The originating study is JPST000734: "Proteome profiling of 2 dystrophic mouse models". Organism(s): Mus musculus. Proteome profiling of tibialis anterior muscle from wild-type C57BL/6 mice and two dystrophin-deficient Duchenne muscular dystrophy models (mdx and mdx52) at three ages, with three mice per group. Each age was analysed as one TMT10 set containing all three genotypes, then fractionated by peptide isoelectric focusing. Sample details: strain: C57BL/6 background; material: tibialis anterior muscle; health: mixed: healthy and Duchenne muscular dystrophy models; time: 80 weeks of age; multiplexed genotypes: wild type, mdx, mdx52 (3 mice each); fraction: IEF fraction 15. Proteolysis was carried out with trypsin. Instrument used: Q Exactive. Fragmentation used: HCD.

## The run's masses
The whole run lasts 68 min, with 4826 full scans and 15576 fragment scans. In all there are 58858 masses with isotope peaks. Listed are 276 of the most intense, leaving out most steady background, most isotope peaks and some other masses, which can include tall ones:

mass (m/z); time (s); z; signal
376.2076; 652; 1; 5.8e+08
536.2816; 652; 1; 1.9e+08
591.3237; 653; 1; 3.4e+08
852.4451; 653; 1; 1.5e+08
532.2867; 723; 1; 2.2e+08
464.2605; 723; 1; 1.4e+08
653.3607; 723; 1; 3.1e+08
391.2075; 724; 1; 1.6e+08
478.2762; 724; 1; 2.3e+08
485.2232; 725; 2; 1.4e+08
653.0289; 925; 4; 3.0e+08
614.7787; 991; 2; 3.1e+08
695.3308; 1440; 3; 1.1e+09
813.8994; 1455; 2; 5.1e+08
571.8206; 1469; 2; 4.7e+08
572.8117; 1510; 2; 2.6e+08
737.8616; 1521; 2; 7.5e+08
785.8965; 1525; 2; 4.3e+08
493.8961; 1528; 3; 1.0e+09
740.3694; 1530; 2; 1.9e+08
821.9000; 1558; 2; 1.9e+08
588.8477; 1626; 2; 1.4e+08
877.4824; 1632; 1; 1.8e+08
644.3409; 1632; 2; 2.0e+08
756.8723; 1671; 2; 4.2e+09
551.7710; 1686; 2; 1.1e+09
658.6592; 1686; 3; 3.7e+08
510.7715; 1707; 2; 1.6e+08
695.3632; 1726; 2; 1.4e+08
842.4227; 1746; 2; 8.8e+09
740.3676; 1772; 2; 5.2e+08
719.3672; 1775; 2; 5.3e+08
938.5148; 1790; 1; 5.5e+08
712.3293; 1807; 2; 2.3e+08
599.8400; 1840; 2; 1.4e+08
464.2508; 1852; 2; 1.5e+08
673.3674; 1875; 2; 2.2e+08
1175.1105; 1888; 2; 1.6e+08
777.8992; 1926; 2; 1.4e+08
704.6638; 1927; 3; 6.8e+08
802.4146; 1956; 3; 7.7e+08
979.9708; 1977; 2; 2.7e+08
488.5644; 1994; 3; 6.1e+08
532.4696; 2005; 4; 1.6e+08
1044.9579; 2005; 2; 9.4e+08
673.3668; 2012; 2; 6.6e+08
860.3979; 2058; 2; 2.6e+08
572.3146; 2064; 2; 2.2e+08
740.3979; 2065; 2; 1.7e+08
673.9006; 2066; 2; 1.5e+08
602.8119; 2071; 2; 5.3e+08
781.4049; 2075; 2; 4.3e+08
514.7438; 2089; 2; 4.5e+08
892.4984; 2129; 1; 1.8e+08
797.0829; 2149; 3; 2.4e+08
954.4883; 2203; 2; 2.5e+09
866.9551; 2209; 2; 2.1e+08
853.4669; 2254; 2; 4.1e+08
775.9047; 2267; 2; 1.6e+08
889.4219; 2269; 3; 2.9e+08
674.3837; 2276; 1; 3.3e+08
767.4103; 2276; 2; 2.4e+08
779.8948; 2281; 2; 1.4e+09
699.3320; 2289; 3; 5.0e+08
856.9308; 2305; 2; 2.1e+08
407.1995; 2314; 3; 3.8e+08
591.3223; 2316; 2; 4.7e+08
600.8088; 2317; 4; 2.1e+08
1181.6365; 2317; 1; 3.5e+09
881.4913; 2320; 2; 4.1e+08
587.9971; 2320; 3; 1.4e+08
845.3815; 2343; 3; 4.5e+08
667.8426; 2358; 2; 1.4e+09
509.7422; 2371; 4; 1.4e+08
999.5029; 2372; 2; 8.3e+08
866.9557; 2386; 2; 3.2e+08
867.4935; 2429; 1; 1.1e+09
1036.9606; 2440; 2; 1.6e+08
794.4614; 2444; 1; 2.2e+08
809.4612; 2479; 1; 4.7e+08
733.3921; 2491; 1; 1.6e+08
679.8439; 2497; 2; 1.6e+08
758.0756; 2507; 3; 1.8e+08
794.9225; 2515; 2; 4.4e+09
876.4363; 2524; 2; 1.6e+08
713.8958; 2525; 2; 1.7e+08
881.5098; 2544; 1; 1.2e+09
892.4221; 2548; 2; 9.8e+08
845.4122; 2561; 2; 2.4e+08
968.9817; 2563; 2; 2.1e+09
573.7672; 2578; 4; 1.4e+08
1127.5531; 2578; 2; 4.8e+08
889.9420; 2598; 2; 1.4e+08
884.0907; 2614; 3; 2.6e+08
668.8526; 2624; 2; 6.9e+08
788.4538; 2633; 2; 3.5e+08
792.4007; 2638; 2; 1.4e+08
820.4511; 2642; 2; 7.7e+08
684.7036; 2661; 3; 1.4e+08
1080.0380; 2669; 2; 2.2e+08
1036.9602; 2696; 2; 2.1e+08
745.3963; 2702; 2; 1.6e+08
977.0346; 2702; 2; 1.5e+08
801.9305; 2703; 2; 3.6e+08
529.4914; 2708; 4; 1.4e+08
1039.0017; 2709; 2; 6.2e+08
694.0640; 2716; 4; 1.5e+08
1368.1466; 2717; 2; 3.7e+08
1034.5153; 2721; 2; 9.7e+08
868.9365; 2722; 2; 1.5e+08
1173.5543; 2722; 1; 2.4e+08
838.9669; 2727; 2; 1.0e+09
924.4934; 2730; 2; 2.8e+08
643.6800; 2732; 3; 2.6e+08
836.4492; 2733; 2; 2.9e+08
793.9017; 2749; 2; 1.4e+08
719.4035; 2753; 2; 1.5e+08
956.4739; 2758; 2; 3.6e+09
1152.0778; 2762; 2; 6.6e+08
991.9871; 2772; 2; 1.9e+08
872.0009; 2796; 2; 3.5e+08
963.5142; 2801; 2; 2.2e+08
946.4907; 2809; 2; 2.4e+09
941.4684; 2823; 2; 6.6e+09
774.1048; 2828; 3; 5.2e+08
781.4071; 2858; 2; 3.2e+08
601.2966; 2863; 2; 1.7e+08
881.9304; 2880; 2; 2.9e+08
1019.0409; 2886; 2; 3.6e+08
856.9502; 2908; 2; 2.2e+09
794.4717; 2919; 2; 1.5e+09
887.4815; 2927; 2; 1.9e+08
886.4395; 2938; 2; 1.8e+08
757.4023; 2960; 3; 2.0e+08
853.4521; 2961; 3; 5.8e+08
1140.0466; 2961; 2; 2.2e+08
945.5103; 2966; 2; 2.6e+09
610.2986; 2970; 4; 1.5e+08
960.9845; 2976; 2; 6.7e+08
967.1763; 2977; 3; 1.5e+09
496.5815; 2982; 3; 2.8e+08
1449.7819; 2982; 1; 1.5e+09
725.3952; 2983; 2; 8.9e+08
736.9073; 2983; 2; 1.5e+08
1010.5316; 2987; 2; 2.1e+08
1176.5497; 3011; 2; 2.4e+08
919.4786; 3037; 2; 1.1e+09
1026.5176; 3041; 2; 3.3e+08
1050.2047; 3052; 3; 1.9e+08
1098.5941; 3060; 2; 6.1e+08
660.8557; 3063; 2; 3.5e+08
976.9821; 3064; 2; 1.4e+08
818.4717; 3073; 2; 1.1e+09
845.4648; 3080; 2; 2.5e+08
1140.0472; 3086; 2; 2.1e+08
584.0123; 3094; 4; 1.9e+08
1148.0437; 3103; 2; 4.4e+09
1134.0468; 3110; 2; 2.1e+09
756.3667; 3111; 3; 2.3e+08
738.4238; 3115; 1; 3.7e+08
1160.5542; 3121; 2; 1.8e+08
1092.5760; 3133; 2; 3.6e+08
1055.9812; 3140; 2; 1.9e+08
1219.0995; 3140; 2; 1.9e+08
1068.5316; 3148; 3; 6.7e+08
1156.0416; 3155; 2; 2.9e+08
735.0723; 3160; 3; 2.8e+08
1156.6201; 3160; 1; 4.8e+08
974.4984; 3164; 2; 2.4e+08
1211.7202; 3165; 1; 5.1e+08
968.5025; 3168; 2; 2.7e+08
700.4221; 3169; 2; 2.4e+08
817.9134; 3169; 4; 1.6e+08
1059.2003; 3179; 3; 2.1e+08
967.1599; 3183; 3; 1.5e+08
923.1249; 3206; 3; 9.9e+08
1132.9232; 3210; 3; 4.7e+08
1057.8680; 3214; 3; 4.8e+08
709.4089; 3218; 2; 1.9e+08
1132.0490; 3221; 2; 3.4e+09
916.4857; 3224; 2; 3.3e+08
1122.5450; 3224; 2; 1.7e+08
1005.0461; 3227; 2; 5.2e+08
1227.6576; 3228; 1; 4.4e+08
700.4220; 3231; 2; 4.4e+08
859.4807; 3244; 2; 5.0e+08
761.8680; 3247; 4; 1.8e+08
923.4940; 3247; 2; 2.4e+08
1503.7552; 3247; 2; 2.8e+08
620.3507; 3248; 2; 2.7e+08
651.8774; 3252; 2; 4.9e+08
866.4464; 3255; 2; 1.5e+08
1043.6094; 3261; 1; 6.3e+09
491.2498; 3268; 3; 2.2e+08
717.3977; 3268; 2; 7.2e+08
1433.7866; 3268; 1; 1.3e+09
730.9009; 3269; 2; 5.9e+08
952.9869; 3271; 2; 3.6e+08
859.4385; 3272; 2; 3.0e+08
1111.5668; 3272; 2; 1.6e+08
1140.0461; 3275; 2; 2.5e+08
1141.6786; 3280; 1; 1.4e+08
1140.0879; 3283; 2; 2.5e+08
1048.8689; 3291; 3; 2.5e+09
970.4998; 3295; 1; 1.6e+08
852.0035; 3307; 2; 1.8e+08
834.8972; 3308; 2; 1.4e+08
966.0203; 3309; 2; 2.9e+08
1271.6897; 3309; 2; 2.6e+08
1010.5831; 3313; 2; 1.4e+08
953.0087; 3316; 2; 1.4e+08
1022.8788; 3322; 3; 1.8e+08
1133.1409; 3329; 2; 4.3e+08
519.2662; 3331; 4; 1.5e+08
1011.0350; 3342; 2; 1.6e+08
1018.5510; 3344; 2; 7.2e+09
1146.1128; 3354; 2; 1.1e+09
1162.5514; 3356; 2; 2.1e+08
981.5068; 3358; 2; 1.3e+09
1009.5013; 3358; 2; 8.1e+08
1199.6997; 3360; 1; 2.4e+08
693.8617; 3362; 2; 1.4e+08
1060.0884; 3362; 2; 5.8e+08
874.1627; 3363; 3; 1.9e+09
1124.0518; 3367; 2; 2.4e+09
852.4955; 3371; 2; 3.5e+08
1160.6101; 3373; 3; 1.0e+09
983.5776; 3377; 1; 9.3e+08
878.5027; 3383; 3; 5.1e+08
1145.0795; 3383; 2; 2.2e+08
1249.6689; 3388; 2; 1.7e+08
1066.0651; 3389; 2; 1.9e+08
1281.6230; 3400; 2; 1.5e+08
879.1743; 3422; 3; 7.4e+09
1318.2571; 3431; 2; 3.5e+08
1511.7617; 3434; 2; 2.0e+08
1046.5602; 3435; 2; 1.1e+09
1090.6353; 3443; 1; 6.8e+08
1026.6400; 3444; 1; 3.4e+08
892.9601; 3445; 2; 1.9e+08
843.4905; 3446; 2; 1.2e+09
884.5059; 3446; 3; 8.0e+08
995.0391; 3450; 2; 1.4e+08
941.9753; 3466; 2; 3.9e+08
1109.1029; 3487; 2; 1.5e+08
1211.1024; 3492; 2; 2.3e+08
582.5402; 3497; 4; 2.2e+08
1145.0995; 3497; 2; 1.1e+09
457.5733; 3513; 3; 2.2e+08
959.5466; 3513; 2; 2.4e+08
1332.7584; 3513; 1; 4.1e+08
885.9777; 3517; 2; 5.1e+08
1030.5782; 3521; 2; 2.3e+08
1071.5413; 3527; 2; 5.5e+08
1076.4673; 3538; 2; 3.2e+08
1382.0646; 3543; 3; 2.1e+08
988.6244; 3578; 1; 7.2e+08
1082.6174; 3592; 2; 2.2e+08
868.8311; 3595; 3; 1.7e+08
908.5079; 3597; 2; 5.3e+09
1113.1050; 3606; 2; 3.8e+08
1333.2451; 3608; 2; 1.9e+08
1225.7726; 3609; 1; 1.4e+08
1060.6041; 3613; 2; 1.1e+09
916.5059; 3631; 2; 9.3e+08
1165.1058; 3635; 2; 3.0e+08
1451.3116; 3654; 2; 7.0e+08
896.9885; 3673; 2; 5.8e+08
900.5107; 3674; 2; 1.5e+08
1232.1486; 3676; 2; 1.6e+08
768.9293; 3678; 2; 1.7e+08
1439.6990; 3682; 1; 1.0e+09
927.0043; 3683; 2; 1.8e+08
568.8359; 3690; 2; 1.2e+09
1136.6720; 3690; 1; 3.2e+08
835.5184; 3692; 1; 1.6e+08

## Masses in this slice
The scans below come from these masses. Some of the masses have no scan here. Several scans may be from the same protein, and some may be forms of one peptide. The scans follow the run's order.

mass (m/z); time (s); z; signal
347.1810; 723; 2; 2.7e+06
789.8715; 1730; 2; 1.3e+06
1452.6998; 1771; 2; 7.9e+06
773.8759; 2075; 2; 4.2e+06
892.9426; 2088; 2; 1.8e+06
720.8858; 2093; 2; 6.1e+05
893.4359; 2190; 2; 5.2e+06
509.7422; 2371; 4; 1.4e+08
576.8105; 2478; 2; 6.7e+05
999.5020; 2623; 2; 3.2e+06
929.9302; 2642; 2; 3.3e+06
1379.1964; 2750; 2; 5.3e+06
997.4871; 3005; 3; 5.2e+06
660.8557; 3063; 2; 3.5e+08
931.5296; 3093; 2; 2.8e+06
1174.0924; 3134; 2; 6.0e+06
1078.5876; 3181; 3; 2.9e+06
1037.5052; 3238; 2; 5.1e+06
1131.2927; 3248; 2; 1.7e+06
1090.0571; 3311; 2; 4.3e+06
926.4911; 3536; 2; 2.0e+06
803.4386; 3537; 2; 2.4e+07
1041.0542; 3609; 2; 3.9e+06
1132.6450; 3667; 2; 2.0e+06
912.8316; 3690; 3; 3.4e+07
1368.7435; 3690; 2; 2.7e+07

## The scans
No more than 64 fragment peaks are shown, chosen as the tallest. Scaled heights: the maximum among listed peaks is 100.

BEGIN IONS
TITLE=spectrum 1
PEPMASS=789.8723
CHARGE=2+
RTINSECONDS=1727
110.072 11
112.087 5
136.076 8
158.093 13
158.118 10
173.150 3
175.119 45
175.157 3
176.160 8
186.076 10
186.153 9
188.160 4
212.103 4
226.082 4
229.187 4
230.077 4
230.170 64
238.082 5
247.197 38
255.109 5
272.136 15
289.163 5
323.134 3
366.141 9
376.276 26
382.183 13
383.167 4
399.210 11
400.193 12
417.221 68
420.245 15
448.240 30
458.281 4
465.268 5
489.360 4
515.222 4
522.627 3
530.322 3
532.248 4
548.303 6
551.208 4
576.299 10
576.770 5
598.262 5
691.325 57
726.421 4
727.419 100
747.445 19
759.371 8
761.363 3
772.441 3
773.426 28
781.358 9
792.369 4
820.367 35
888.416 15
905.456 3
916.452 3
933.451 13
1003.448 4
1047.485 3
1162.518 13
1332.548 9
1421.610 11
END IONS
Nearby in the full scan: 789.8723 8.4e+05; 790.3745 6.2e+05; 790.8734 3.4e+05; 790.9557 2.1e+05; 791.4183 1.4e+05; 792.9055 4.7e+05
Ranked matches: {"[TMT6plex]-W[Dioxidation]QDELNDQNR": "90%"}
Explained peaks: 175.119 y1, 289.163 y2, 417.221 y3, 532.248 y4, 759.371 y6, 888.416 y7, 1003.448 y8, 448.240 b1, 576.299 b2, 691.325 b3, 820.367 b4, 933.451 b5, 1047.485 b6, 1162.518 b7, 158.093 y1-NH3, 272.136 y2-NH3, 399.210 y3-H2O, 400.193 y3-NH3, 515.222 y4-NH3, 420.245 a1, 548.303 a2, 792.369 a4, 905.456 a5, 781.358 p-NH3^2+, 230.077 int. ND, 112.087 imm R-NH3, 230.170 tag ion

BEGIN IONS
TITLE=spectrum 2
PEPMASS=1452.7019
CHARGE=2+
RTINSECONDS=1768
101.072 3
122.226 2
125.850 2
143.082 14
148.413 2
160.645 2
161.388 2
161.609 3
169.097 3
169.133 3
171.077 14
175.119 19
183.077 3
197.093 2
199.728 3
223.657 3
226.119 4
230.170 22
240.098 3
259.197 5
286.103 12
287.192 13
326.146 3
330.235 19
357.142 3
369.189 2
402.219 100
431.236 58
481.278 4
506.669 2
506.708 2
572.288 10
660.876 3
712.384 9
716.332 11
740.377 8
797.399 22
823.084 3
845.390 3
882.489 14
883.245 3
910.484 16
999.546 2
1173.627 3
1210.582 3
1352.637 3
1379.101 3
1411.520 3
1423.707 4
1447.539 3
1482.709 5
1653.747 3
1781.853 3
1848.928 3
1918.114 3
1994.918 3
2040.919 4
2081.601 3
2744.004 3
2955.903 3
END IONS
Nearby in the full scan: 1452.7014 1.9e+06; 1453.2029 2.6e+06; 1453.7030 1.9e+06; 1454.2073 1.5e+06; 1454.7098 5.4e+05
Ranked matches: {"[TMT6plex]-GDP[Oxidation]GPAGLP[Oxidation]GSQGAP[Oxidation]GTP[Oxidation]GPVGAP[Oxidation]GDAGQR": "35%", "none of these": "65%"}
Explained peaks: 175.119 y1, 431.236 y4, 716.332 y7, 1210.582 y13, 1994.918 y22, 287.192 b1, 402.219 b2, 572.288 b4, 740.377 b6, 797.399 b7, 910.484 b8, 1423.707 b14, 259.197 a1, 712.384 a6, 882.489 a8, 143.082 int. P[Oxidation]G-CO, 169.097 int. PA, 171.077 int. P[Oxidation]G, 226.119 int. GPA, 286.103 int. DP[Oxidation]G, 357.142 int. AP[Oxidation]GD, 101.072 imm Q, 230.170 tag ion

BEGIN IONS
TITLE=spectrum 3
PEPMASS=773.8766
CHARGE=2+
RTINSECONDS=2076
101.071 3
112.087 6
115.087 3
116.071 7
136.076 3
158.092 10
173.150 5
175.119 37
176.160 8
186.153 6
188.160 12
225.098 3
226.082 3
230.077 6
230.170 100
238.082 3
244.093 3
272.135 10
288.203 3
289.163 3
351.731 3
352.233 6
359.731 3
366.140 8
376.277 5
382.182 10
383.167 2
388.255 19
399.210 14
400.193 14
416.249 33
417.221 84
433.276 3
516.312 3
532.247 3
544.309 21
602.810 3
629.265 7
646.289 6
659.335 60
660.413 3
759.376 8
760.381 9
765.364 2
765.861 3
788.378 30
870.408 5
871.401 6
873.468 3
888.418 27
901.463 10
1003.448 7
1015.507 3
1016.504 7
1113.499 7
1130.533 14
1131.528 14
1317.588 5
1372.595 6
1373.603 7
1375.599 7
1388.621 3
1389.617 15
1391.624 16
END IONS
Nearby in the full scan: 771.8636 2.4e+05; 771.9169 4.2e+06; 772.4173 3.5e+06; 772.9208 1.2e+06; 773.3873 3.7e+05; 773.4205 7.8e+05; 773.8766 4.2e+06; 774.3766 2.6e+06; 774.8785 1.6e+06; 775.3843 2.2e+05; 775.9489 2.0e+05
Against scan 1, the neutral mass is about 31.99 Da lighter. Shared peaks include scan 1's y1, y2, y3, y4, y6, y7 and y8. Moved by the same mass: that scan's b1 to 416.249, b2 to 544.309, b3 to 659.335, b4 to 788.378, b5 to 901.463.
Ranked matches: {"[TMT6plex]-WQDELNDQNR": "99%"}
Explained peaks: 175.119 y1, 289.163 y2, 417.221 y3, 532.247 y4, 646.289 y5, 759.376 y6, 888.418 y7, 1003.448 y8, 416.249 b1, 544.309 b2, 659.335 b3, 788.378 b4, 901.463 b5, 1015.507 b6, 1130.533 b7, 158.092 y1-NH3, 272.135 y2-NH3, 399.210 y3-H2O, 400.193 y3-NH3, 629.265 y5-NH3, 870.408 y7-H2O, 1113.499 b7-NH3, 388.255 a1, 516.312 a2, 760.381 a4, 873.468 a5, 765.364 p-NH3^2+, 230.077 int. ND, 244.093 int. QD, 101.071 imm Q, 112.087 imm R-NH3, 230.170 tag ion, 765.861 p-NH3^2+ isotope, 1131.528 b7 isotope

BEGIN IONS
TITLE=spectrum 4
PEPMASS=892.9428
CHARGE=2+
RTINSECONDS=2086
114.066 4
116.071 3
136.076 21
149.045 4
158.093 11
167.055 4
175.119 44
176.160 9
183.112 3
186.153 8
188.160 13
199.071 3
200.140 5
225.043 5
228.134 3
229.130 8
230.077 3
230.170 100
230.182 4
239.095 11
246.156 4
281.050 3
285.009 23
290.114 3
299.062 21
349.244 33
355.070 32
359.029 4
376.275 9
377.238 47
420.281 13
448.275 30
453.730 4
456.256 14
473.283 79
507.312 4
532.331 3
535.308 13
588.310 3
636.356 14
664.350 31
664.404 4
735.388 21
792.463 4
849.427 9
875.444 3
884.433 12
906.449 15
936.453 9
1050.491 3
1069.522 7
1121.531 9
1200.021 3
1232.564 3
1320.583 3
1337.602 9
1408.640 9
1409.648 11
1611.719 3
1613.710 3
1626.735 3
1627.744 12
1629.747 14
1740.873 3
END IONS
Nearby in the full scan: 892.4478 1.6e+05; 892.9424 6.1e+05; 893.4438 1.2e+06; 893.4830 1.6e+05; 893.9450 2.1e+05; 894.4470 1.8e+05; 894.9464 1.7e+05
Ranked matches: {"[TMT6plex]-FASEANGYQDNIAR": "99%"}
Explained peaks: 175.119 y1, 246.156 y2, 473.283 y4, 588.310 y5, 936.453 y8, 1050.491 y9, 1121.531 y10, 1337.602 y12, 1408.640 y13, 377.238 b1, 448.275 b2, 535.308 b3, 664.350 b4, 735.388 b5, 849.427 b6, 906.449 b7, 1069.522 b8, 158.093 y1-NH3, 229.130 y2-NH3, 456.256 y4-NH3, 1232.564 y11-H2O, 1320.583 y12-NH3, 349.244 a1, 420.281 a2, 507.312 a3, 636.356 a4, 884.433 p-NH3^2+, 200.140 int. NI-CO, 228.134 int. NI, 230.077 int. DN, 136.076 imm Y, 230.170 tag ion, 1409.648 y13 isotope

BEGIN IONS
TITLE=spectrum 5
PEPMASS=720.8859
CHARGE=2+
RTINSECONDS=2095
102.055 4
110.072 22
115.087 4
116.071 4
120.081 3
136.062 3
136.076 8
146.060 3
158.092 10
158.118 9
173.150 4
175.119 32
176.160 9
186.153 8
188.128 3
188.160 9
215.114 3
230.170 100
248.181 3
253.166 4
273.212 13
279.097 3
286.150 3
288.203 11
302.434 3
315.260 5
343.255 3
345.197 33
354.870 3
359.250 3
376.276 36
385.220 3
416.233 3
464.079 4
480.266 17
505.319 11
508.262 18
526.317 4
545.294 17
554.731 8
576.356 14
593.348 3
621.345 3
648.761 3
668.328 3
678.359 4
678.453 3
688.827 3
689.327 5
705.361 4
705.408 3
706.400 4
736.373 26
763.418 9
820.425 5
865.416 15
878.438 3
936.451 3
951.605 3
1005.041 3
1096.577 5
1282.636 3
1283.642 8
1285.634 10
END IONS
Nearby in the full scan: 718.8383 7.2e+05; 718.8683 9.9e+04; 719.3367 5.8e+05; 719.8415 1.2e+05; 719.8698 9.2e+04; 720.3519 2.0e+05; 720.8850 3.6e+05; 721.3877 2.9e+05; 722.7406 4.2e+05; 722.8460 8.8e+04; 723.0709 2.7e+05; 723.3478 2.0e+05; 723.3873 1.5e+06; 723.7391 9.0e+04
Ranked matches: {"[TMT6plex]-DYIDEAEK[TMT6plex]": "99%"}
Explained peaks: 376.276 y1, 505.319 y2, 576.356 y3, 820.425 y5, 1096.577 y7, 345.197 b1, 508.262 b2, 621.345 b3, 736.373 b4, 865.416 b5, 936.451 b6, 359.250 y1-NH3, 480.266 a2, 593.348 a3, 102.055 imm E, 136.076 imm Y, 230.170 tag ion

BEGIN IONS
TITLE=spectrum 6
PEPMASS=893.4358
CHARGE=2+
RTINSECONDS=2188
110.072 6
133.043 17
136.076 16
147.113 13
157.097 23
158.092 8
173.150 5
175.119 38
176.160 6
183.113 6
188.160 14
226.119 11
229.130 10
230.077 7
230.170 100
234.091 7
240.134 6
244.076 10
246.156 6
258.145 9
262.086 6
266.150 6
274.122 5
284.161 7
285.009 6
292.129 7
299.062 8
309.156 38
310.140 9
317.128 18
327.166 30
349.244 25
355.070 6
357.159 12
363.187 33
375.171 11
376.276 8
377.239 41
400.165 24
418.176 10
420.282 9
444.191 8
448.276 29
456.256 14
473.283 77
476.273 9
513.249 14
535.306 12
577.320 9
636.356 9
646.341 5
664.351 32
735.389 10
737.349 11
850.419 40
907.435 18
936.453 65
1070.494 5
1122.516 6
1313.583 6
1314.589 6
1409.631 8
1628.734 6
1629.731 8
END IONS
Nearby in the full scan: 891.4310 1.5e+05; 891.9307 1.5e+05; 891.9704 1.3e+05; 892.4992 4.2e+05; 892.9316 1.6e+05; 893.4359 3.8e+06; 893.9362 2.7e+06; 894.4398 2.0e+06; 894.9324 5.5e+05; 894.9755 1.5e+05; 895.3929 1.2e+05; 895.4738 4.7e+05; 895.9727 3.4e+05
Compared with scan 4, this peptide measures about 0.99 Da heavier. The peaks in common include scan 4's b2, b3, b4, b5, y1, y2, y4 and y8. Moved by the same mass: that scan's b6 to 850.419, b7 to 907.435, b8 to 1070.494, y10 to 1122.516, y13 to 1409.631.
Ranked matches: {"[TMT6plex]-FASEAN[Deamidated]GYQDNIAR": "99%"}
Explained peaks: 175.119 y1, 246.156 y2, 473.283 y4, 936.453 y8, 1122.516 y10, 1409.631 y13, 377.239 b1, 448.276 b2, 535.306 b3, 664.351 b4, 735.389 b5, 850.419 b6, 907.435 b7, 1070.494 b8, 1313.583 b10, 158.092 y1-NH3, 229.130 y2-NH3, 456.256 y4-NH3, 646.341 b4-H2O, 349.244 a1, 420.282 a2, 636.356 a4, 230.077 int. DN, 292.129 int. YQ, 136.076 imm Y, 230.170 tag ion, 1314.589 b10 isotope

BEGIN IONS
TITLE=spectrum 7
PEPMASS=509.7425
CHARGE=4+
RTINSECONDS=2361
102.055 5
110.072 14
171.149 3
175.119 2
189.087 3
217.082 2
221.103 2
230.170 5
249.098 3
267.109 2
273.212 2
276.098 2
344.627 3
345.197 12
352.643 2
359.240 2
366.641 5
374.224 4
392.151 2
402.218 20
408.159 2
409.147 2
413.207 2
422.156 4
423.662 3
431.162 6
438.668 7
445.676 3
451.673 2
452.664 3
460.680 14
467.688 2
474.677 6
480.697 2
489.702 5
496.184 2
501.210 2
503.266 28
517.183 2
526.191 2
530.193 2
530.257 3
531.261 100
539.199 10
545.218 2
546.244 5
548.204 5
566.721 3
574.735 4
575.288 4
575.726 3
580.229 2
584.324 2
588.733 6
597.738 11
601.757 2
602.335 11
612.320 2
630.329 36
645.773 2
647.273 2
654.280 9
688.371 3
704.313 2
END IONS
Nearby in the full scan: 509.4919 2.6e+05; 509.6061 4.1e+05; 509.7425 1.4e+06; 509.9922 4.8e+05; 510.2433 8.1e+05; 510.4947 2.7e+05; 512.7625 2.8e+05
Ranked matches: {"[TMT6plex]-DGEVVSEATQQQHEVL + a calcium ion in place of two protons (+37.947 Da) (site open)": "40%", "none of these": "60%"}
Explained peaks: 546.244 y9^2+, 654.280 y11^2+, 345.197 b1, 402.218 b2, 531.261 b3, 630.329 b4, 601.757 y10-H2O^2+, 645.773 y11-NH3^2+, 612.320 b4-H2O, 374.224 a2, 503.266 a3, 602.335 a4, 189.087 int. SE-CO, 217.082 int. SE, 102.055 imm E, 110.072 imm H, 230.170 tag ion

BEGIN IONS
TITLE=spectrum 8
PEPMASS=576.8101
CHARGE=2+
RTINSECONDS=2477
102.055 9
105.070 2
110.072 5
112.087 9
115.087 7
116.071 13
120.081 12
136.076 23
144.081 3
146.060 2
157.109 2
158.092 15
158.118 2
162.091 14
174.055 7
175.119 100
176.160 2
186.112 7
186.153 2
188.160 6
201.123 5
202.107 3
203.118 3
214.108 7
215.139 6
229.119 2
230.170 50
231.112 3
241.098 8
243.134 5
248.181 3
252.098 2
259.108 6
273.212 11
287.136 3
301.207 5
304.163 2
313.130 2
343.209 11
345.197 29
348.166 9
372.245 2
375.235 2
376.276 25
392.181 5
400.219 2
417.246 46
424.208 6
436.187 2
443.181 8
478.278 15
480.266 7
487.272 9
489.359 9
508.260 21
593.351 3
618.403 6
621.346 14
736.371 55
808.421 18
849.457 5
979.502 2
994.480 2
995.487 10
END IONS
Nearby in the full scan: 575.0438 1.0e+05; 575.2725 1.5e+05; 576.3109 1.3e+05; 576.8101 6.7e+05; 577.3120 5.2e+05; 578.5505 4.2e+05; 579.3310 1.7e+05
Ranked matches: {"[TMT6plex]-DYLDLER": "99%"}
Explained peaks: 175.119 y1, 304.163 y2, 417.246 y3, 808.421 y6, 345.197 b1, 508.260 b2, 621.346 b3, 736.371 b4, 849.457 b5, 157.109 y1-H2O, 158.092 y1-NH3, 287.136 y2-NH3, 400.219 y3-NH3, 480.266 a2, 593.351 a3, 201.123 int. LD-CO, 215.139 int. LE-CO, 229.119 int. LD, 243.134 int. LE, 392.181 int. YLD, 102.055 imm E, 112.087 imm R-NH3, 136.076 imm Y, 230.170 tag ion

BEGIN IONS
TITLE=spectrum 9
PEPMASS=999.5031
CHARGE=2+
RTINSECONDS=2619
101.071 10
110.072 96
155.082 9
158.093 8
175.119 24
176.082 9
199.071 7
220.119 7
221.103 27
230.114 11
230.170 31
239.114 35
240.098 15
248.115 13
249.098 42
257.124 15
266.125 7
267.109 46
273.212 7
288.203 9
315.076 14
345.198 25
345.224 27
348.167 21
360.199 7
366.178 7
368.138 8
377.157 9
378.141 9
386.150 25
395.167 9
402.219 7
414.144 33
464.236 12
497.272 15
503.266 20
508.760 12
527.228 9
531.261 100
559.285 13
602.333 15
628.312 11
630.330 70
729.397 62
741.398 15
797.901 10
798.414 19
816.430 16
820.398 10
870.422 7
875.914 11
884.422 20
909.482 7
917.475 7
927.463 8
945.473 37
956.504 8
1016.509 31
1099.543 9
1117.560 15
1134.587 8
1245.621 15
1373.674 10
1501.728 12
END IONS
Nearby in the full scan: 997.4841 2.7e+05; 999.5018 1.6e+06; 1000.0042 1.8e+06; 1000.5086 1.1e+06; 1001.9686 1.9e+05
Ranked matches: {"[TMT6plex]-DGEVVSEATQQQHEVL": "99%"}
Explained peaks: 497.272 y4, 345.198 b1, 402.219 b2, 531.261 b3, 630.330 b4, 729.397 b5, 816.430 b6, 945.473 b7, 1016.509 b8, 1117.560 b9, 1245.621 b10, 1373.674 b11, 1501.728 b12, 884.422 b14^2+, 798.414 b6-H2O, 927.463 b7-H2O, 1099.543 b9-H2O, 875.914 b14-NH3^2+, 503.266 a3, 602.333 a4, 917.475 a7, 230.114 int. TQ, 239.114 int. HE-CO, 249.098 int. HE-H2O, 257.124 int. QQ, 266.125 int. QH, 267.109 int. HE, 348.167 int. HEV-H2O, 366.178 int. HEV, 377.157 int. QHE-H2O, 395.167 int. QHE, 101.071 imm Q, 110.072 imm H, 230.170 tag ion

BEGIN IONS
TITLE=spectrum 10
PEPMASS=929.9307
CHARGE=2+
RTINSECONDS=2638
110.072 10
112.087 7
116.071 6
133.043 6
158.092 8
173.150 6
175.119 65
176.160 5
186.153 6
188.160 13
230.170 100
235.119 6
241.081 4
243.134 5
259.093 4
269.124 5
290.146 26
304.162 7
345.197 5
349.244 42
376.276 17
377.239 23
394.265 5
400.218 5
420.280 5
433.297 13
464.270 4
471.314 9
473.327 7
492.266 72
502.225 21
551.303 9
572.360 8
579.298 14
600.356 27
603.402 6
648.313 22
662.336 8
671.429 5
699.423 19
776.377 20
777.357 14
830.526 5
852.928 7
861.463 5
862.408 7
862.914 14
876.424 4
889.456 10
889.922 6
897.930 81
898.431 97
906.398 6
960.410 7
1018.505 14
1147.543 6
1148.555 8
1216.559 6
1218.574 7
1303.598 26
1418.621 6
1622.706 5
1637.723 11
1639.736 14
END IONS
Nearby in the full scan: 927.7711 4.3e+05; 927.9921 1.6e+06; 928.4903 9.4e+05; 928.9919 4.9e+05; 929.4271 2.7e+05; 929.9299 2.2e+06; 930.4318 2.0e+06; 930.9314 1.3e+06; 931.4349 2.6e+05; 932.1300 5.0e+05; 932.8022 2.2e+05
Ranked matches: {"[TMT6plex]-FDSM[Oxidation]NLEEAC[Carbamidomethyl]LER": "99%"}
Explained peaks: 175.119 y1, 304.162 y2, 648.313 y5, 777.357 y6, 906.398 y7, 377.239 b1, 492.266 b2, 579.298 b3, 158.092 y1-NH3, 400.218 y3-NH3, 1216.559 y10-CH4SO, 1303.598 y11-CH4SO, 1418.621 y12-CH4SO, 662.336 b4-CH4SO, 776.377 b5-CH4SO, 889.456 b6-CH4SO, 1018.505 b7-CH4SO, 1147.543 b8-CH4SO, 349.244 a1, 464.270 a2, 551.303 a3, 897.930 p-CH4SO^2+, 112.087 imm R-NH3, 133.043 imm C(cam), 230.170 tag ion, 898.431 p-CH4SO^2+ isotope, 1148.555 b8-CH4SO isotope

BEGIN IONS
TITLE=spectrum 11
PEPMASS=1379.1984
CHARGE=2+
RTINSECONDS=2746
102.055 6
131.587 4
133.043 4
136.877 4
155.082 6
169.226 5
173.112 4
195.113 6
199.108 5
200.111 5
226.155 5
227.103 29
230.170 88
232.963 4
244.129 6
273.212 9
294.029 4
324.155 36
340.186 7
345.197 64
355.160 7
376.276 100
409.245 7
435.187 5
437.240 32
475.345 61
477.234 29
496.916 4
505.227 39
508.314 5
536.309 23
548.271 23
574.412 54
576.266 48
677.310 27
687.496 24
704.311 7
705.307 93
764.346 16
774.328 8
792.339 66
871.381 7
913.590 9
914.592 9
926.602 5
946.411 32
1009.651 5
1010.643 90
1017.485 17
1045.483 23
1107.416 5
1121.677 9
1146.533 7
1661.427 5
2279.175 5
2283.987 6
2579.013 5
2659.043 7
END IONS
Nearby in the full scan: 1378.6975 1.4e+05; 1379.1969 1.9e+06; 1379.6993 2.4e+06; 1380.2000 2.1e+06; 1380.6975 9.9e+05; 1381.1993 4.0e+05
Ranked matches: {"[TMT6plex]-DC[Carbamidomethyl]AESPGVTSC[Carbamidomethyl]PEQPPEIVVK[TMT6plex]": "99%"}
Explained peaks: 376.276 y1, 475.345 y2, 574.412 y3, 687.496 y4, 913.590 y6, 1010.643 y7, 345.197 b1, 505.227 b2, 576.266 b3, 705.307 b4, 792.339 b5, 946.411 b7, 1045.483 b8, 1146.533 b9, 1121.677 y8-NH3, 774.328 b5-H2O, 871.381 b6-H2O, 477.234 a2, 548.271 a3, 677.310 a4, 764.346 a5, 1017.485 a8, 155.082 int. PG, 195.113 int. PP, 199.108 int. PE-CO, 227.103 int. PE, 324.155 int. PPE, 340.186 int. PEI, 355.160 int. PEQ, 437.240 int. PPEI, 536.309 int. PPEIV, 102.055 imm E, 133.043 imm C(cam), 230.170 tag ion, 914.592 y6 isotope

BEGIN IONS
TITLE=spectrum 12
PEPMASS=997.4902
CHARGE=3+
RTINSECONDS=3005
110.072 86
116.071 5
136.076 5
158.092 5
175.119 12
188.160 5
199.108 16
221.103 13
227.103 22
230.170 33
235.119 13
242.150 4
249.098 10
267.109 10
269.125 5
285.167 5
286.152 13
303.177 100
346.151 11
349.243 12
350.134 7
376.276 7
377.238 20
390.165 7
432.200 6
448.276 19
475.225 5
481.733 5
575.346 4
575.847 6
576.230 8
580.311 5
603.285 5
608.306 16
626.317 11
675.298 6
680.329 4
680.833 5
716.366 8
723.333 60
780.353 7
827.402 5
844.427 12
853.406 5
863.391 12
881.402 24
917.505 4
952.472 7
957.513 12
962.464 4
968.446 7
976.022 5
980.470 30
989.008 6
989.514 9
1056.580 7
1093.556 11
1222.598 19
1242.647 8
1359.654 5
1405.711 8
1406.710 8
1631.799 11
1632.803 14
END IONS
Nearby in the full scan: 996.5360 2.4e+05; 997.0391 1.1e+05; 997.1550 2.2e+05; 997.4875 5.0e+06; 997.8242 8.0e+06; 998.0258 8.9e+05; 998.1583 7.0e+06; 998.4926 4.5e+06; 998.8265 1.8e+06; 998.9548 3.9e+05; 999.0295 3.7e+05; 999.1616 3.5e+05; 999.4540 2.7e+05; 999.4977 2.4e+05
Ranked matches: {"[TMT6plex]-FAC[Carbamidomethyl]N[Deamidated]GTVIEHPEYGEVIQLQGDQR": "99%"}
Explained peaks: 175.119 y1, 303.177 y2, 475.225 y4, 603.285 y5, 716.366 y6, 844.427 y7, 957.513 y8, 1056.580 y9, 1242.647 y11, 1405.711 y12, 1631.799 y14, 377.238 b1, 448.276 b2, 608.306 b3, 723.333 b4, 780.353 b5, 881.402 b6, 980.470 b7, 1093.556 b8, 1222.598 b9, 1359.654 b10, 680.329 b10^2+, 158.092 y1-NH3, 285.167 y2-H2O, 286.152 y2-NH3, 827.402 y7-NH3, 863.391 b6-H2O, 962.464 b7-H2O, 349.243 a1, 580.311 a3, 853.406 a6, 952.472 a7, 199.108 int. PE-CO, 227.103 int. PE, 235.119 int. HP, 242.150 int. IQ, 249.098 int. EH-H2O, 267.109 int. EH, 350.134 int. EYG, 390.165 int. PEY, 576.230 int. PEYGE, 675.298 int. PEYGEV, 110.072 imm H, 136.076 imm Y, 230.170 tag ion, 680.833 b10^2+ isotope, 1406.710 y12 isotope, 1632.803 y14 isotope

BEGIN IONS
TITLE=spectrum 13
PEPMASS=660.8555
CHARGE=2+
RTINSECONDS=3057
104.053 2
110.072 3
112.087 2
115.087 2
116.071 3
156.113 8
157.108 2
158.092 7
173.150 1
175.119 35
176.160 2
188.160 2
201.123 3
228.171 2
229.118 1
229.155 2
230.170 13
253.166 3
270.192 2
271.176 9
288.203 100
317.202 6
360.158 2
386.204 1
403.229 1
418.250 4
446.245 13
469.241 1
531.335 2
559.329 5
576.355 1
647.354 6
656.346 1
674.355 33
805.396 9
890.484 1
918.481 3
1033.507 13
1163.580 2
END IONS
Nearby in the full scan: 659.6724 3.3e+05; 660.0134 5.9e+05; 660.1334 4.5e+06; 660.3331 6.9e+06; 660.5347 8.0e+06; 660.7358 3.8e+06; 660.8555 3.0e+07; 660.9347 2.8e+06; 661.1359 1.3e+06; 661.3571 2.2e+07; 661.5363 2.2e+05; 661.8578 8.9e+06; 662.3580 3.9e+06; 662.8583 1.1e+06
Ranked matches: {"[TMT6plex]-SELDMLDIR": "99%"}
Explained peaks: 175.119 y1, 288.203 y2, 403.229 y3, 647.354 y5, 317.202 b1, 446.245 b2, 559.329 b3, 674.355 b4, 805.396 b5, 918.481 b6, 1033.507 b7, 157.108 y1-H2O, 158.092 y1-NH3, 270.192 y2-H2O, 271.176 y2-NH3, 386.204 y3-NH3, 656.346 b4-H2O, 418.250 a2, 531.335 a3, 890.484 a6, 201.123 int. LD-CO, 229.118 int. LD, 360.158 int. LDM, 104.053 imm M, 112.087 imm R-NH3, 230.170 tag ion

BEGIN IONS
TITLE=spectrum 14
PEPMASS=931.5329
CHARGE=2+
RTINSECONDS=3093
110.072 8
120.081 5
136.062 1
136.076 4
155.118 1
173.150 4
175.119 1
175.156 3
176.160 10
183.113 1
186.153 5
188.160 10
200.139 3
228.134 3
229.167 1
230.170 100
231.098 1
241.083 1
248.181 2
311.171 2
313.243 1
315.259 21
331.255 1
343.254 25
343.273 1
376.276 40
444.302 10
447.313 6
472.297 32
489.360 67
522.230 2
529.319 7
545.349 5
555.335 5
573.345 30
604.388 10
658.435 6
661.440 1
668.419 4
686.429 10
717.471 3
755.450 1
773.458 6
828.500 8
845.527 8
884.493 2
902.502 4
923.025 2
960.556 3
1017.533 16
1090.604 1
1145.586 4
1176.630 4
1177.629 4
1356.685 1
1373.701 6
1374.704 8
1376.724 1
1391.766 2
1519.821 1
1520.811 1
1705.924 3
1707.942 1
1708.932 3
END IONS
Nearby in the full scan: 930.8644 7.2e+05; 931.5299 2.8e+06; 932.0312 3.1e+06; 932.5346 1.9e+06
Ranked matches: {"[TMT6plex]-LETISEDQLDLK[TMT6plex]": "99%"}
Explained peaks: 376.276 y1, 489.360 y2, 604.388 y3, 717.471 y4, 845.527 y5, 960.556 y6, 1176.630 y8, 343.254 b1, 472.297 b2, 573.345 b3, 686.429 b4, 773.458 b5, 902.502 b6, 1017.533 b7, 1145.586 b8, 1373.701 b10, 828.500 y5-NH3, 555.335 b3-H2O, 668.419 b4-H2O, 755.450 b5-H2O, 884.493 b6-H2O, 1356.685 b10-NH3, 315.259 a1, 444.302 a2, 545.349 a3, 658.435 a4, 923.025 p-NH3^2+, 231.098 int. ET, 230.170 tag ion, 1177.629 y8 isotope, 1374.704 b10 isotope

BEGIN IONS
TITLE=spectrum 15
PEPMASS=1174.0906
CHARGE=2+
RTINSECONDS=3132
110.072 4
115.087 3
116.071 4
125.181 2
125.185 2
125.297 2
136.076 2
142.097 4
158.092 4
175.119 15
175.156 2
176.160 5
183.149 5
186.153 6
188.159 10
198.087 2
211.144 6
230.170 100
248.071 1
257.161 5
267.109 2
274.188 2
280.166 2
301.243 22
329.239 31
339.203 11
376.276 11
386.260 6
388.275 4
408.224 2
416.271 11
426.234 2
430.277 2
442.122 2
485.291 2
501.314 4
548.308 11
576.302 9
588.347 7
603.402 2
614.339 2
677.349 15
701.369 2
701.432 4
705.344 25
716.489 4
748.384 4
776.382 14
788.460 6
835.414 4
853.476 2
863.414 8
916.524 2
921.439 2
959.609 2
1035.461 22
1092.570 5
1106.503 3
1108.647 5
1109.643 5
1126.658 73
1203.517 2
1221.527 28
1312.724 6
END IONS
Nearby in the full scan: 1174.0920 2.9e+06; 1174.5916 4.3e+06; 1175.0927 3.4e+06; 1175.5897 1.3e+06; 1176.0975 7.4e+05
Ranked matches: {"[TMT6plex]-VSC[Carbamidomethyl]EASGDADPLQSLSAGVVR": "99%"}
Explained peaks: 175.119 y1, 274.188 y2, 430.277 y4, 501.314 y5, 588.347 y6, 701.432 y7, 788.460 y8, 916.524 y9, 1126.658 y11, 1312.724 y13, 329.239 b1, 416.271 b2, 576.302 b3, 705.344 b4, 776.382 b5, 863.414 b6, 1035.461 b8, 1106.503 b9, 1221.527 b10, 158.092 y1-NH3, 257.161 y2-NH3, 1108.647 y11-H2O, 1203.517 b10-H2O, 301.243 a1, 388.275 a2, 548.308 a3, 677.349 a4, 748.384 a5, 835.414 a6, 183.149 int. PL-CO, 211.144 int. PL, 248.071 int. SC[Carbamidomethyl], 339.203 int. PLQ, 426.234 int. PLQS, 230.170 tag ion, 1109.643 y11-H2O isotope

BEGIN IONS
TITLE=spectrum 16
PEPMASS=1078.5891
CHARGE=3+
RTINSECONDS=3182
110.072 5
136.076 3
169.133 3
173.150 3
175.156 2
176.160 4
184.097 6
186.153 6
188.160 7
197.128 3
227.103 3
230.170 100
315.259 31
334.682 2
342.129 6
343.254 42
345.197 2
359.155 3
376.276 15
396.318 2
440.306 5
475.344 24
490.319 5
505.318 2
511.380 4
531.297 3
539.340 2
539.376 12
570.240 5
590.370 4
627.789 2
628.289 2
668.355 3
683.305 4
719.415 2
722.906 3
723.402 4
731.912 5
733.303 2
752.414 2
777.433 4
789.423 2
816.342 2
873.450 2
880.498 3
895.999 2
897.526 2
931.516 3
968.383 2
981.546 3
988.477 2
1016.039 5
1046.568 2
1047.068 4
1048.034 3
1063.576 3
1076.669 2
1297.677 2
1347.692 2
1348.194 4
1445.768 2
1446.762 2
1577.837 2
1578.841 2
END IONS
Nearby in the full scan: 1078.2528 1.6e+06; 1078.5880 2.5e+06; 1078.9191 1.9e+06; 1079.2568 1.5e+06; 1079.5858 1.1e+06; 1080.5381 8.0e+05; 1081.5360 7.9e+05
Ranked matches: {"[TMT6plex]-IPVPEDK[Succinyl]YTALVDQEEK[TMT6plex]EDVK[TMT6plex] via the M+1 peak": "90%"}
Explained peaks: 376.276 y1, 475.344 y2, 590.370 y3, 719.415 y4, 1076.669 y5, 731.912 y8^2+, 1577.837 y9, 789.423 y9^2+, 981.546 y13^2+, 1347.692 y18^2+, 343.254 b1, 440.306 b2, 539.376 b3, 880.498 b6, 722.906 y8-H2O^2+, 723.402 y8-NH3^2+, 315.259 a1, 511.380 a3, 169.133 int. PV-CO, 197.128 int. PV, 227.103 int. PE, 342.129 int. PED, 570.240 int. PEDK[Succinyl], 733.303 int. PEDK[Succinyl]Y, 136.076 imm Y, 230.170 tag ion, 1348.194 y18^2+ isotope, 1578.841 y9 isotope

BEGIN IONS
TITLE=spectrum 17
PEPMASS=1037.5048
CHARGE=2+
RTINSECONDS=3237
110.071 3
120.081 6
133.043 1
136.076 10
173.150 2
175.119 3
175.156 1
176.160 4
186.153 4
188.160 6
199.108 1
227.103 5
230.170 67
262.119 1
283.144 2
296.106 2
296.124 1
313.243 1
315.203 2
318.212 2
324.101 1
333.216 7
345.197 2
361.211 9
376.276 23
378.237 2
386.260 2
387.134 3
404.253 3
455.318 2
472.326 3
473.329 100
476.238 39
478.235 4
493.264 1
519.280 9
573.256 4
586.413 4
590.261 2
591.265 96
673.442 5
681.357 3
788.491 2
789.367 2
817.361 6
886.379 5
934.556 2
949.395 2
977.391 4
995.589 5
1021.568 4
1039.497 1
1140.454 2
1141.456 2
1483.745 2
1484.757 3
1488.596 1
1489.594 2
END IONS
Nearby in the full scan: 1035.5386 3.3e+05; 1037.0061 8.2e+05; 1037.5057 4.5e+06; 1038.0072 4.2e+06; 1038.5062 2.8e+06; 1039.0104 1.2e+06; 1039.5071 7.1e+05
Ranked matches: {"[TMT6plex]-MDDPEC[Carbamidomethyl]YFNSLPK[TMT6plex]": "99%"}
Explained peaks: 376.276 y1, 473.329 y2, 586.413 y3, 673.442 y4, 934.556 y6, 1483.745 y10, 361.211 b1, 476.238 b2, 591.265 b3, 817.361 b5, 977.391 b6, 1140.454 b7, 1488.596 b10, 455.318 y2-H2O, 573.256 b3-H2O, 333.216 a1, 789.367 a5, 949.395 a6, 199.108 int. PE-CO, 227.103 int. PE, 262.119 int. FN, 296.106 int. C[Carbamidomethyl]Y-CO, 324.101 int. C[Carbamidomethyl]Y, 387.134 int. PEC[Carbamidomethyl], 120.081 imm F, 133.043 imm C(cam), 136.076 imm Y, 230.170 tag ion, 1141.456 b7 isotope, 1484.757 y10 isotope

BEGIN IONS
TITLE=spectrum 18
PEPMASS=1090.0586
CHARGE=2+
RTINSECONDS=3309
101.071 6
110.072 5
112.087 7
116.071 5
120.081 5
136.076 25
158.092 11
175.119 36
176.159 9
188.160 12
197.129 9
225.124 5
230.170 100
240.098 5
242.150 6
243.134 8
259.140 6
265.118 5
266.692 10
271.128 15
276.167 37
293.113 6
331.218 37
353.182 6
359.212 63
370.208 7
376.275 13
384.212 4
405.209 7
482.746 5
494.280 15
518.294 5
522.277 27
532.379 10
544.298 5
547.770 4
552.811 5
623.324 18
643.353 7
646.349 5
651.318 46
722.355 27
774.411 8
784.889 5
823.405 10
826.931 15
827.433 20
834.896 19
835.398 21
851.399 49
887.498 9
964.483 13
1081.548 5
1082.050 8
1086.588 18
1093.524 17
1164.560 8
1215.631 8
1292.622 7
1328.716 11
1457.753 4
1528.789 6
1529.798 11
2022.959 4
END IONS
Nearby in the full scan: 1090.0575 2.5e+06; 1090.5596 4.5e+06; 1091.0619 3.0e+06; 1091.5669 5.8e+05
Ranked matches: {"[TMT6plex]-EYEAELEAQLQQIETR": "99%"}
Explained peaks: 175.119 y1, 276.167 y2, 405.209 y3, 518.294 y4, 646.349 y5, 774.411 y6, 887.498 y7, 1086.588 y9, 1215.631 y10, 1328.716 y11, 1457.753 y12, 1528.789 y13, 359.212 b1, 522.277 b2, 651.318 b3, 722.355 b4, 851.399 b5, 964.483 b6, 1093.524 b7, 1164.560 b8, 1292.622 b9, 158.092 y1-NH3, 259.140 y2-NH3, 331.218 a1, 494.280 a2, 623.324 a3, 823.405 a5, 1081.548 p-NH3^2+, 225.124 int. EL-H2O, 242.150 int. QL, 243.134 int. EL, 265.118 int. YE-CO, 293.113 int. YE, 370.208 int. QLQ, 101.071 imm Q, 112.087 imm R-NH3, 136.076 imm Y, 230.170 tag ion, 1082.050 p-NH3^2+ isotope, 1529.798 y13 isotope

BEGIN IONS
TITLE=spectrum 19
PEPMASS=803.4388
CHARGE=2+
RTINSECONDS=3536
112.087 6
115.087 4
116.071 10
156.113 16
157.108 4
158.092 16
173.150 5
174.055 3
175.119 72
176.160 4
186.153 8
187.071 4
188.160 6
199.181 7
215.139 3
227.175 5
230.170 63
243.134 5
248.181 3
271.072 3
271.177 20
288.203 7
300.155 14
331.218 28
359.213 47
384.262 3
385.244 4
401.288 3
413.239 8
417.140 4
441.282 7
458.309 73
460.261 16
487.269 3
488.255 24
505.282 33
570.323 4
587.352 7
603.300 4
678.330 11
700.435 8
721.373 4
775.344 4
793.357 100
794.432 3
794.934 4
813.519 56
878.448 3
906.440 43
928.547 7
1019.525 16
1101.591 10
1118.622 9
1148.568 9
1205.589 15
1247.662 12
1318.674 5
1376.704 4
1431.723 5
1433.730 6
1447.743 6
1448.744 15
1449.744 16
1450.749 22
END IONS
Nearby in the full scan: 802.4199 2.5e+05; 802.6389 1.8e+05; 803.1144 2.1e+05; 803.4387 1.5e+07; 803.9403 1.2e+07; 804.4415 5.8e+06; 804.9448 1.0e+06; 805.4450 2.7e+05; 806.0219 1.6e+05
Ranked matches: {"[TMT6plex]-EEW[Trp->Kynurenin]DIIEGLIR": "90%"}
Explained peaks: 175.119 y1, 288.203 y2, 401.288 y3, 458.309 y4, 587.352 y5, 700.435 y6, 813.519 y7, 928.547 y8, 1118.622 y9, 1247.662 y10, 359.213 b1, 488.255 b2, 678.330 b3, 793.357 b4, 906.440 b5, 1019.525 b6, 1148.568 b7, 1205.589 b8, 1318.674 b9, 157.108 y1-H2O, 158.092 y1-NH3, 271.177 y2-NH3, 384.262 y3-NH3, 441.282 y4-NH3, 570.323 y5-NH3, 1101.591 y9-NH3, 775.344 b4-H2O, 331.218 a1, 460.261 a2, 878.448 a5, 794.432 p-H2O^2+, 187.071 int. EG, 199.181 int. II-CO, 215.139 int. IE-CO, 227.175 int. II, 243.134 int. IE, 300.155 int. IEG, 413.239 int. IIEG, 112.087 imm R-NH3, 230.170 tag ion, 794.934 p-H2O^2+ isotope

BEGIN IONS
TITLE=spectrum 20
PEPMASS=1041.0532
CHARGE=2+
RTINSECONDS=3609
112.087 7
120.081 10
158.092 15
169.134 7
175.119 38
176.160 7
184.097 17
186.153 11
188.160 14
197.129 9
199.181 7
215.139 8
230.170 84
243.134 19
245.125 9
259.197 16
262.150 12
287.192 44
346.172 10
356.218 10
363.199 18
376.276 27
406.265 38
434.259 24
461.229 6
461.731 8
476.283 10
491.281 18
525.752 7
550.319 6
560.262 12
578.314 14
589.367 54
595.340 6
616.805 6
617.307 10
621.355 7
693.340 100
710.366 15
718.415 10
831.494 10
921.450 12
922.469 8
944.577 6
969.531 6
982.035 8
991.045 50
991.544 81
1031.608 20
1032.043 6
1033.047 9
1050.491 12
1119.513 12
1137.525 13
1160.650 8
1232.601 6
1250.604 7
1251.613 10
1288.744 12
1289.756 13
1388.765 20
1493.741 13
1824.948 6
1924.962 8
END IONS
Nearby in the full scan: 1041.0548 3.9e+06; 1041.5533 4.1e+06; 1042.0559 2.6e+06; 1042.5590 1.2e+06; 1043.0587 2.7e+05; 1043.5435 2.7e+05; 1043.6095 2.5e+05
Ranked matches: {"[TMT6plex]-GFGSDK[Succinyl]ESILELITSR": "90%"}
Explained peaks: 175.119 y1, 262.150 y2, 363.199 y3, 476.283 y4, 589.367 y5, 718.415 y6, 831.494 y7, 944.577 y8, 1031.608 y9, 1160.650 y10, 1388.765 y11, 287.192 b1, 434.259 b2, 491.281 b3, 578.314 b4, 693.340 b5, 921.450 b6, 1050.491 b7, 1137.525 b8, 1250.604 b9, 158.092 y1-NH3, 245.125 y2-NH3, 346.172 y3-NH3, 1119.513 b8-H2O, 560.262 b8-H2O^2+, 1232.601 b9-H2O, 616.805 b9-H2O^2+, 259.197 a1, 406.265 a2, 550.319 a4, 1032.043 p-H2O^2+, 197.129 int. IT-H2O, 215.139 int. IT, 243.134 int. LE, 356.218 int. ILE, 112.087 imm R-NH3, 120.081 imm F, 230.170 tag ion, 1251.613 b9 isotope

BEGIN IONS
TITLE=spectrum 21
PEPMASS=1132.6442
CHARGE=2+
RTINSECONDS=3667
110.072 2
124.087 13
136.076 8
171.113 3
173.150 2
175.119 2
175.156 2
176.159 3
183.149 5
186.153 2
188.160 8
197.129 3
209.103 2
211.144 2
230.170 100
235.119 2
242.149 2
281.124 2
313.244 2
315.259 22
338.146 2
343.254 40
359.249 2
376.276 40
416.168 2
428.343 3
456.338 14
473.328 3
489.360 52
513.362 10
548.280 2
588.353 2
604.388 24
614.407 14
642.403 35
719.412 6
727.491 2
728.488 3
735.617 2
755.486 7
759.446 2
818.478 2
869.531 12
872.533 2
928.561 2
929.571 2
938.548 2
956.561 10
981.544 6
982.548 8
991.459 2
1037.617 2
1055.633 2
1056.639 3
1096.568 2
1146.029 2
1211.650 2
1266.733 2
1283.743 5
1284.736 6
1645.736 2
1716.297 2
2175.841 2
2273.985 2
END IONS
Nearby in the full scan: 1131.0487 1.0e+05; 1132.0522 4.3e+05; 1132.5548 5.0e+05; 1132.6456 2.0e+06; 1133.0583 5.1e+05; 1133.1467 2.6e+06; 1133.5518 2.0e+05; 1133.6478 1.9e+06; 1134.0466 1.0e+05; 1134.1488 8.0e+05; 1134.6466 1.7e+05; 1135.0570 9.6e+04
Ranked matches: {"[TMT6plex]-LLGEINSVIDYVDDIK[TMT6plex]": "99%"}
Explained peaks: 376.276 y1, 489.360 y2, 604.388 y3, 719.412 y4, 818.478 y5, 981.544 y6, 1096.568 y7, 343.254 b1, 456.338 b2, 513.362 b3, 642.403 b4, 755.486 b5, 869.531 b6, 956.561 b7, 1055.633 b8, 1283.743 b10, 359.249 y1-NH3, 938.548 b7-H2O, 1037.617 b8-H2O, 315.259 a1, 428.343 a2, 614.407 a4, 727.491 a5, 928.561 a7, 171.113 int. LG, 136.076 imm Y, 230.170 tag ion, 929.571 a7 isotope, 1056.639 b8 isotope, 1284.736 b10 isotope

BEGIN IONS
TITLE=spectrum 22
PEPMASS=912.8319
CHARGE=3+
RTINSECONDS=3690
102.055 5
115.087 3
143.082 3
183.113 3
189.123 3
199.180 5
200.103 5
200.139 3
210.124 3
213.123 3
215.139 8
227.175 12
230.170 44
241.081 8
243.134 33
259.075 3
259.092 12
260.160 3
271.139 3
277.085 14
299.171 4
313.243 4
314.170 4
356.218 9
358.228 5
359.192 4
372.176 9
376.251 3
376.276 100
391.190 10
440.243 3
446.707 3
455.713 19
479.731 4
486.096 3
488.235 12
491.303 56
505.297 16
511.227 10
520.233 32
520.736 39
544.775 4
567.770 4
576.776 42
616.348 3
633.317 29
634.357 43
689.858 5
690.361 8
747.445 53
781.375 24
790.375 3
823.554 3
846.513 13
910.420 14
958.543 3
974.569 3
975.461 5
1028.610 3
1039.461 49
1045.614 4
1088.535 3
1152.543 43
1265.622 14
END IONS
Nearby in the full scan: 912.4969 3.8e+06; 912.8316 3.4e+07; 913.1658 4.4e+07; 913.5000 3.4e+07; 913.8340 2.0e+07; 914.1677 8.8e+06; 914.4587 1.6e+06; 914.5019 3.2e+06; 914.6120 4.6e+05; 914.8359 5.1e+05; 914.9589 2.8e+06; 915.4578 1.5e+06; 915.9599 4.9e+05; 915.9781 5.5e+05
Ranked matches: {"[TMT6plex]-QFEM[Oxidation]EELILELAAQVLE[Methyl]DK[TMT6plex]": "90%"}
Explained peaks: 376.276 y1, 491.303 y2, 634.357 y3, 747.445 y4, 846.513 y5, 974.569 y6, 1045.614 y7, 358.228 b1, 505.297 b2, 781.375 b4, 910.420 b5, 1039.461 b6, 1152.543 b7, 1265.622 b8, 616.348 y3-H2O, 975.461 b6-CH4SO, 115.087 int. AA-CO, 143.082 int. AA, 199.180 int. LI-CO, 200.103 int. AQ, 215.139 int. EL-CO, 227.175 int. LI, 241.081 int. EE-H2O, 243.134 int. EL, 259.075 int. EM[Oxidation]-H2O, 259.092 int. EE, 271.139 int. AAQ, 277.085 int. EM[Oxidation], 299.171 int. AQV, 314.170 int. ELA, 356.218 int. ELI, 372.176 int. EEL, 102.055 imm E, 230.170 tag ion

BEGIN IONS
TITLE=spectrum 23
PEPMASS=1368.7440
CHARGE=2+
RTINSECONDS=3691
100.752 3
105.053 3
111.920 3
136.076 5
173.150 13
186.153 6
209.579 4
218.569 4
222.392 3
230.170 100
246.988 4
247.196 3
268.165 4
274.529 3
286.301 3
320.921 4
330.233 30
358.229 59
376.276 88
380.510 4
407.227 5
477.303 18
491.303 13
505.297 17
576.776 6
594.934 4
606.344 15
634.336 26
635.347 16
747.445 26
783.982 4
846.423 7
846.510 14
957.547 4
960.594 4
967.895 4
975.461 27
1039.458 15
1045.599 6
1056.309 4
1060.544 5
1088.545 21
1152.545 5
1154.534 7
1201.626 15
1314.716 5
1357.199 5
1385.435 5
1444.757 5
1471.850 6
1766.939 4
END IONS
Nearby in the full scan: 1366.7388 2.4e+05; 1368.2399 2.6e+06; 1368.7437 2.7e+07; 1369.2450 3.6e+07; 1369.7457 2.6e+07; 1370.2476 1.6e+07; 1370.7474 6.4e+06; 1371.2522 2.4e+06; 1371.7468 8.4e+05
Same neutral mass as scan 22, in a different charge state and at about the same time. Shared peaks include scan 22's b2, b6, b7, y1, y2, y4, y5 and y7.
Ranked matches: {"[TMT6plex]-QFEM[Oxidation]EELILELAAQVLE[Methyl]DK[TMT6plex]": "90%"}
Explained peaks: 376.276 y1, 491.303 y2, 747.445 y4, 846.510 y5, 1045.599 y7, 1471.850 y11, 358.229 b1, 505.297 b2, 634.336 b3, 1039.458 b6, 1152.545 b7, 957.547 y6-NH3, 846.423 b5-CH4SO, 975.461 b6-CH4SO, 1088.545 b7-CH4SO, 1201.626 b8-CH4SO, 1314.716 b9-CH4SO, 330.233 a1, 477.303 a2, 606.344 a3, 230.170 tag ion

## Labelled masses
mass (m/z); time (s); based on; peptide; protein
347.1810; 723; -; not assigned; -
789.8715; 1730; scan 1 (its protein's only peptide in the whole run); [TMT6plex]-W[Dioxidation]QDELNDQNR; Engase (rests on one peptide)
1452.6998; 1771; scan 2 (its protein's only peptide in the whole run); [TMT6plex]-GDP[Oxidation]GPAGLP[Oxidation]GSQGAP[Oxidation]GTP[Oxidation]GPVGAP[Oxidation]GDAGQR (only a guess); Col5a2, if the peptide is right (rests on one peptide)
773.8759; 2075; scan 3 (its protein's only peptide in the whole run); [TMT6plex]-WQDELNDQNR; Engase (rests on one peptide)
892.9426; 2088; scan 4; [TMT6plex]-FASEANGYQDNIAR; Des
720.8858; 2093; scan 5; [TMT6plex]-DYIDEAEK[TMT6plex]; Lama2
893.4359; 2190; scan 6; [TMT6plex]-FASEAN[Deamidated]GYQDNIAR; Des
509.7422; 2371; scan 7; [TMT6plex]-DGEVVSEATQQQHEVL + a calcium ion in place of two protons (+37.947 Da) (site open) (only a guess); Des, if the peptide is right
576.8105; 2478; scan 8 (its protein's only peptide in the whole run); [TMT6plex]-DYLDLER; Hexim2 (rests on one peptide)
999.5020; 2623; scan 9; [TMT6plex]-DGEVVSEATQQQHEVL; Des
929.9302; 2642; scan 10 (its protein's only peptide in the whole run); [TMT6plex]-FDSM[Oxidation]NLEEAC[Carbamidomethyl]LER; Adcy9 (rests on one peptide)
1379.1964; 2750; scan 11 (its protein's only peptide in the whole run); [TMT6plex]-DC[Carbamidomethyl]AESPGVTSC[Carbamidomethyl]PEQPPEIVVK[TMT6plex]; Map4 (rests on one peptide)
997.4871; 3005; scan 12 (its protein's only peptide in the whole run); [TMT6plex]-FAC[Carbamidomethyl]N[Deamidated]GTVIEHPEYGEVIQLQGDQR; Eif1b (or a close relative) (rests on one peptide)
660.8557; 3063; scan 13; [TMT6plex]-SELDMLDIR; Anxa6
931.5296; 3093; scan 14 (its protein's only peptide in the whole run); [TMT6plex]-LETISEDQLDLK[TMT6plex]; Gbp9 (rests on one peptide)
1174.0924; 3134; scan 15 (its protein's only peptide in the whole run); [TMT6plex]-VSC[Carbamidomethyl]EASGDADPLQSLSAGVVR; Gon7 (rests on one peptide)
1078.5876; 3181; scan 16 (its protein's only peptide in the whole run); [TMT6plex]-IPVPEDK[Succinyl]YTALVDQEEK[TMT6plex]EDVK[TMT6plex] via the M+1 peak; Atp5pd (rests on one peptide)
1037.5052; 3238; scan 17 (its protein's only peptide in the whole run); [TMT6plex]-MDDPEC[Carbamidomethyl]YFNSLPK[TMT6plex]; Kyat3 (rests on one peptide)
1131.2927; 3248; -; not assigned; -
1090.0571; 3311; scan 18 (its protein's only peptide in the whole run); [TMT6plex]-EYEAELEAQLQQIETR; Nde1 (rests on one peptide)
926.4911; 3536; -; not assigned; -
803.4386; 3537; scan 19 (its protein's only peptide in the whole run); [TMT6plex]-EEW[Trp->Kynurenin]DIIEGLIR; Decr1 (rests on one peptide)
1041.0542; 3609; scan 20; [TMT6plex]-GFGSDK[Succinyl]ESILELITSR; Anxa6
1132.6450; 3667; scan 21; [TMT6plex]-LLGEINSVIDYVDDIK[TMT6plex]; Lama2
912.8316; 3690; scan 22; [TMT6plex]-QFEM[Oxidation]EELILELAAQVLE[Methyl]DK[TMT6plex]; Casq1
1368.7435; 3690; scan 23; [TMT6plex]-QFEM[Oxidation]EELILELAAQVLE[Methyl]DK[TMT6plex]; Casq1

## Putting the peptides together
- Scans 4, 6 and 9: 2 peptides of Desmin (Des, P31001). These scans cover residues 355-368 and 454-469 of its 469 residues. Scan 7 may belong here too.
- Scans 5 and 21: 2 peptides of Laminin subunit alpha-2 (Lama2, Q60675). These scans cover residues 1841-1856 and 1929-1936 of its 3118 residues.
- Scans 13 and 20: 2 peptides of Annexin A6 (Anxa6, P14824). These scans cover residues 35-50 and 282-290 of its 673 residues.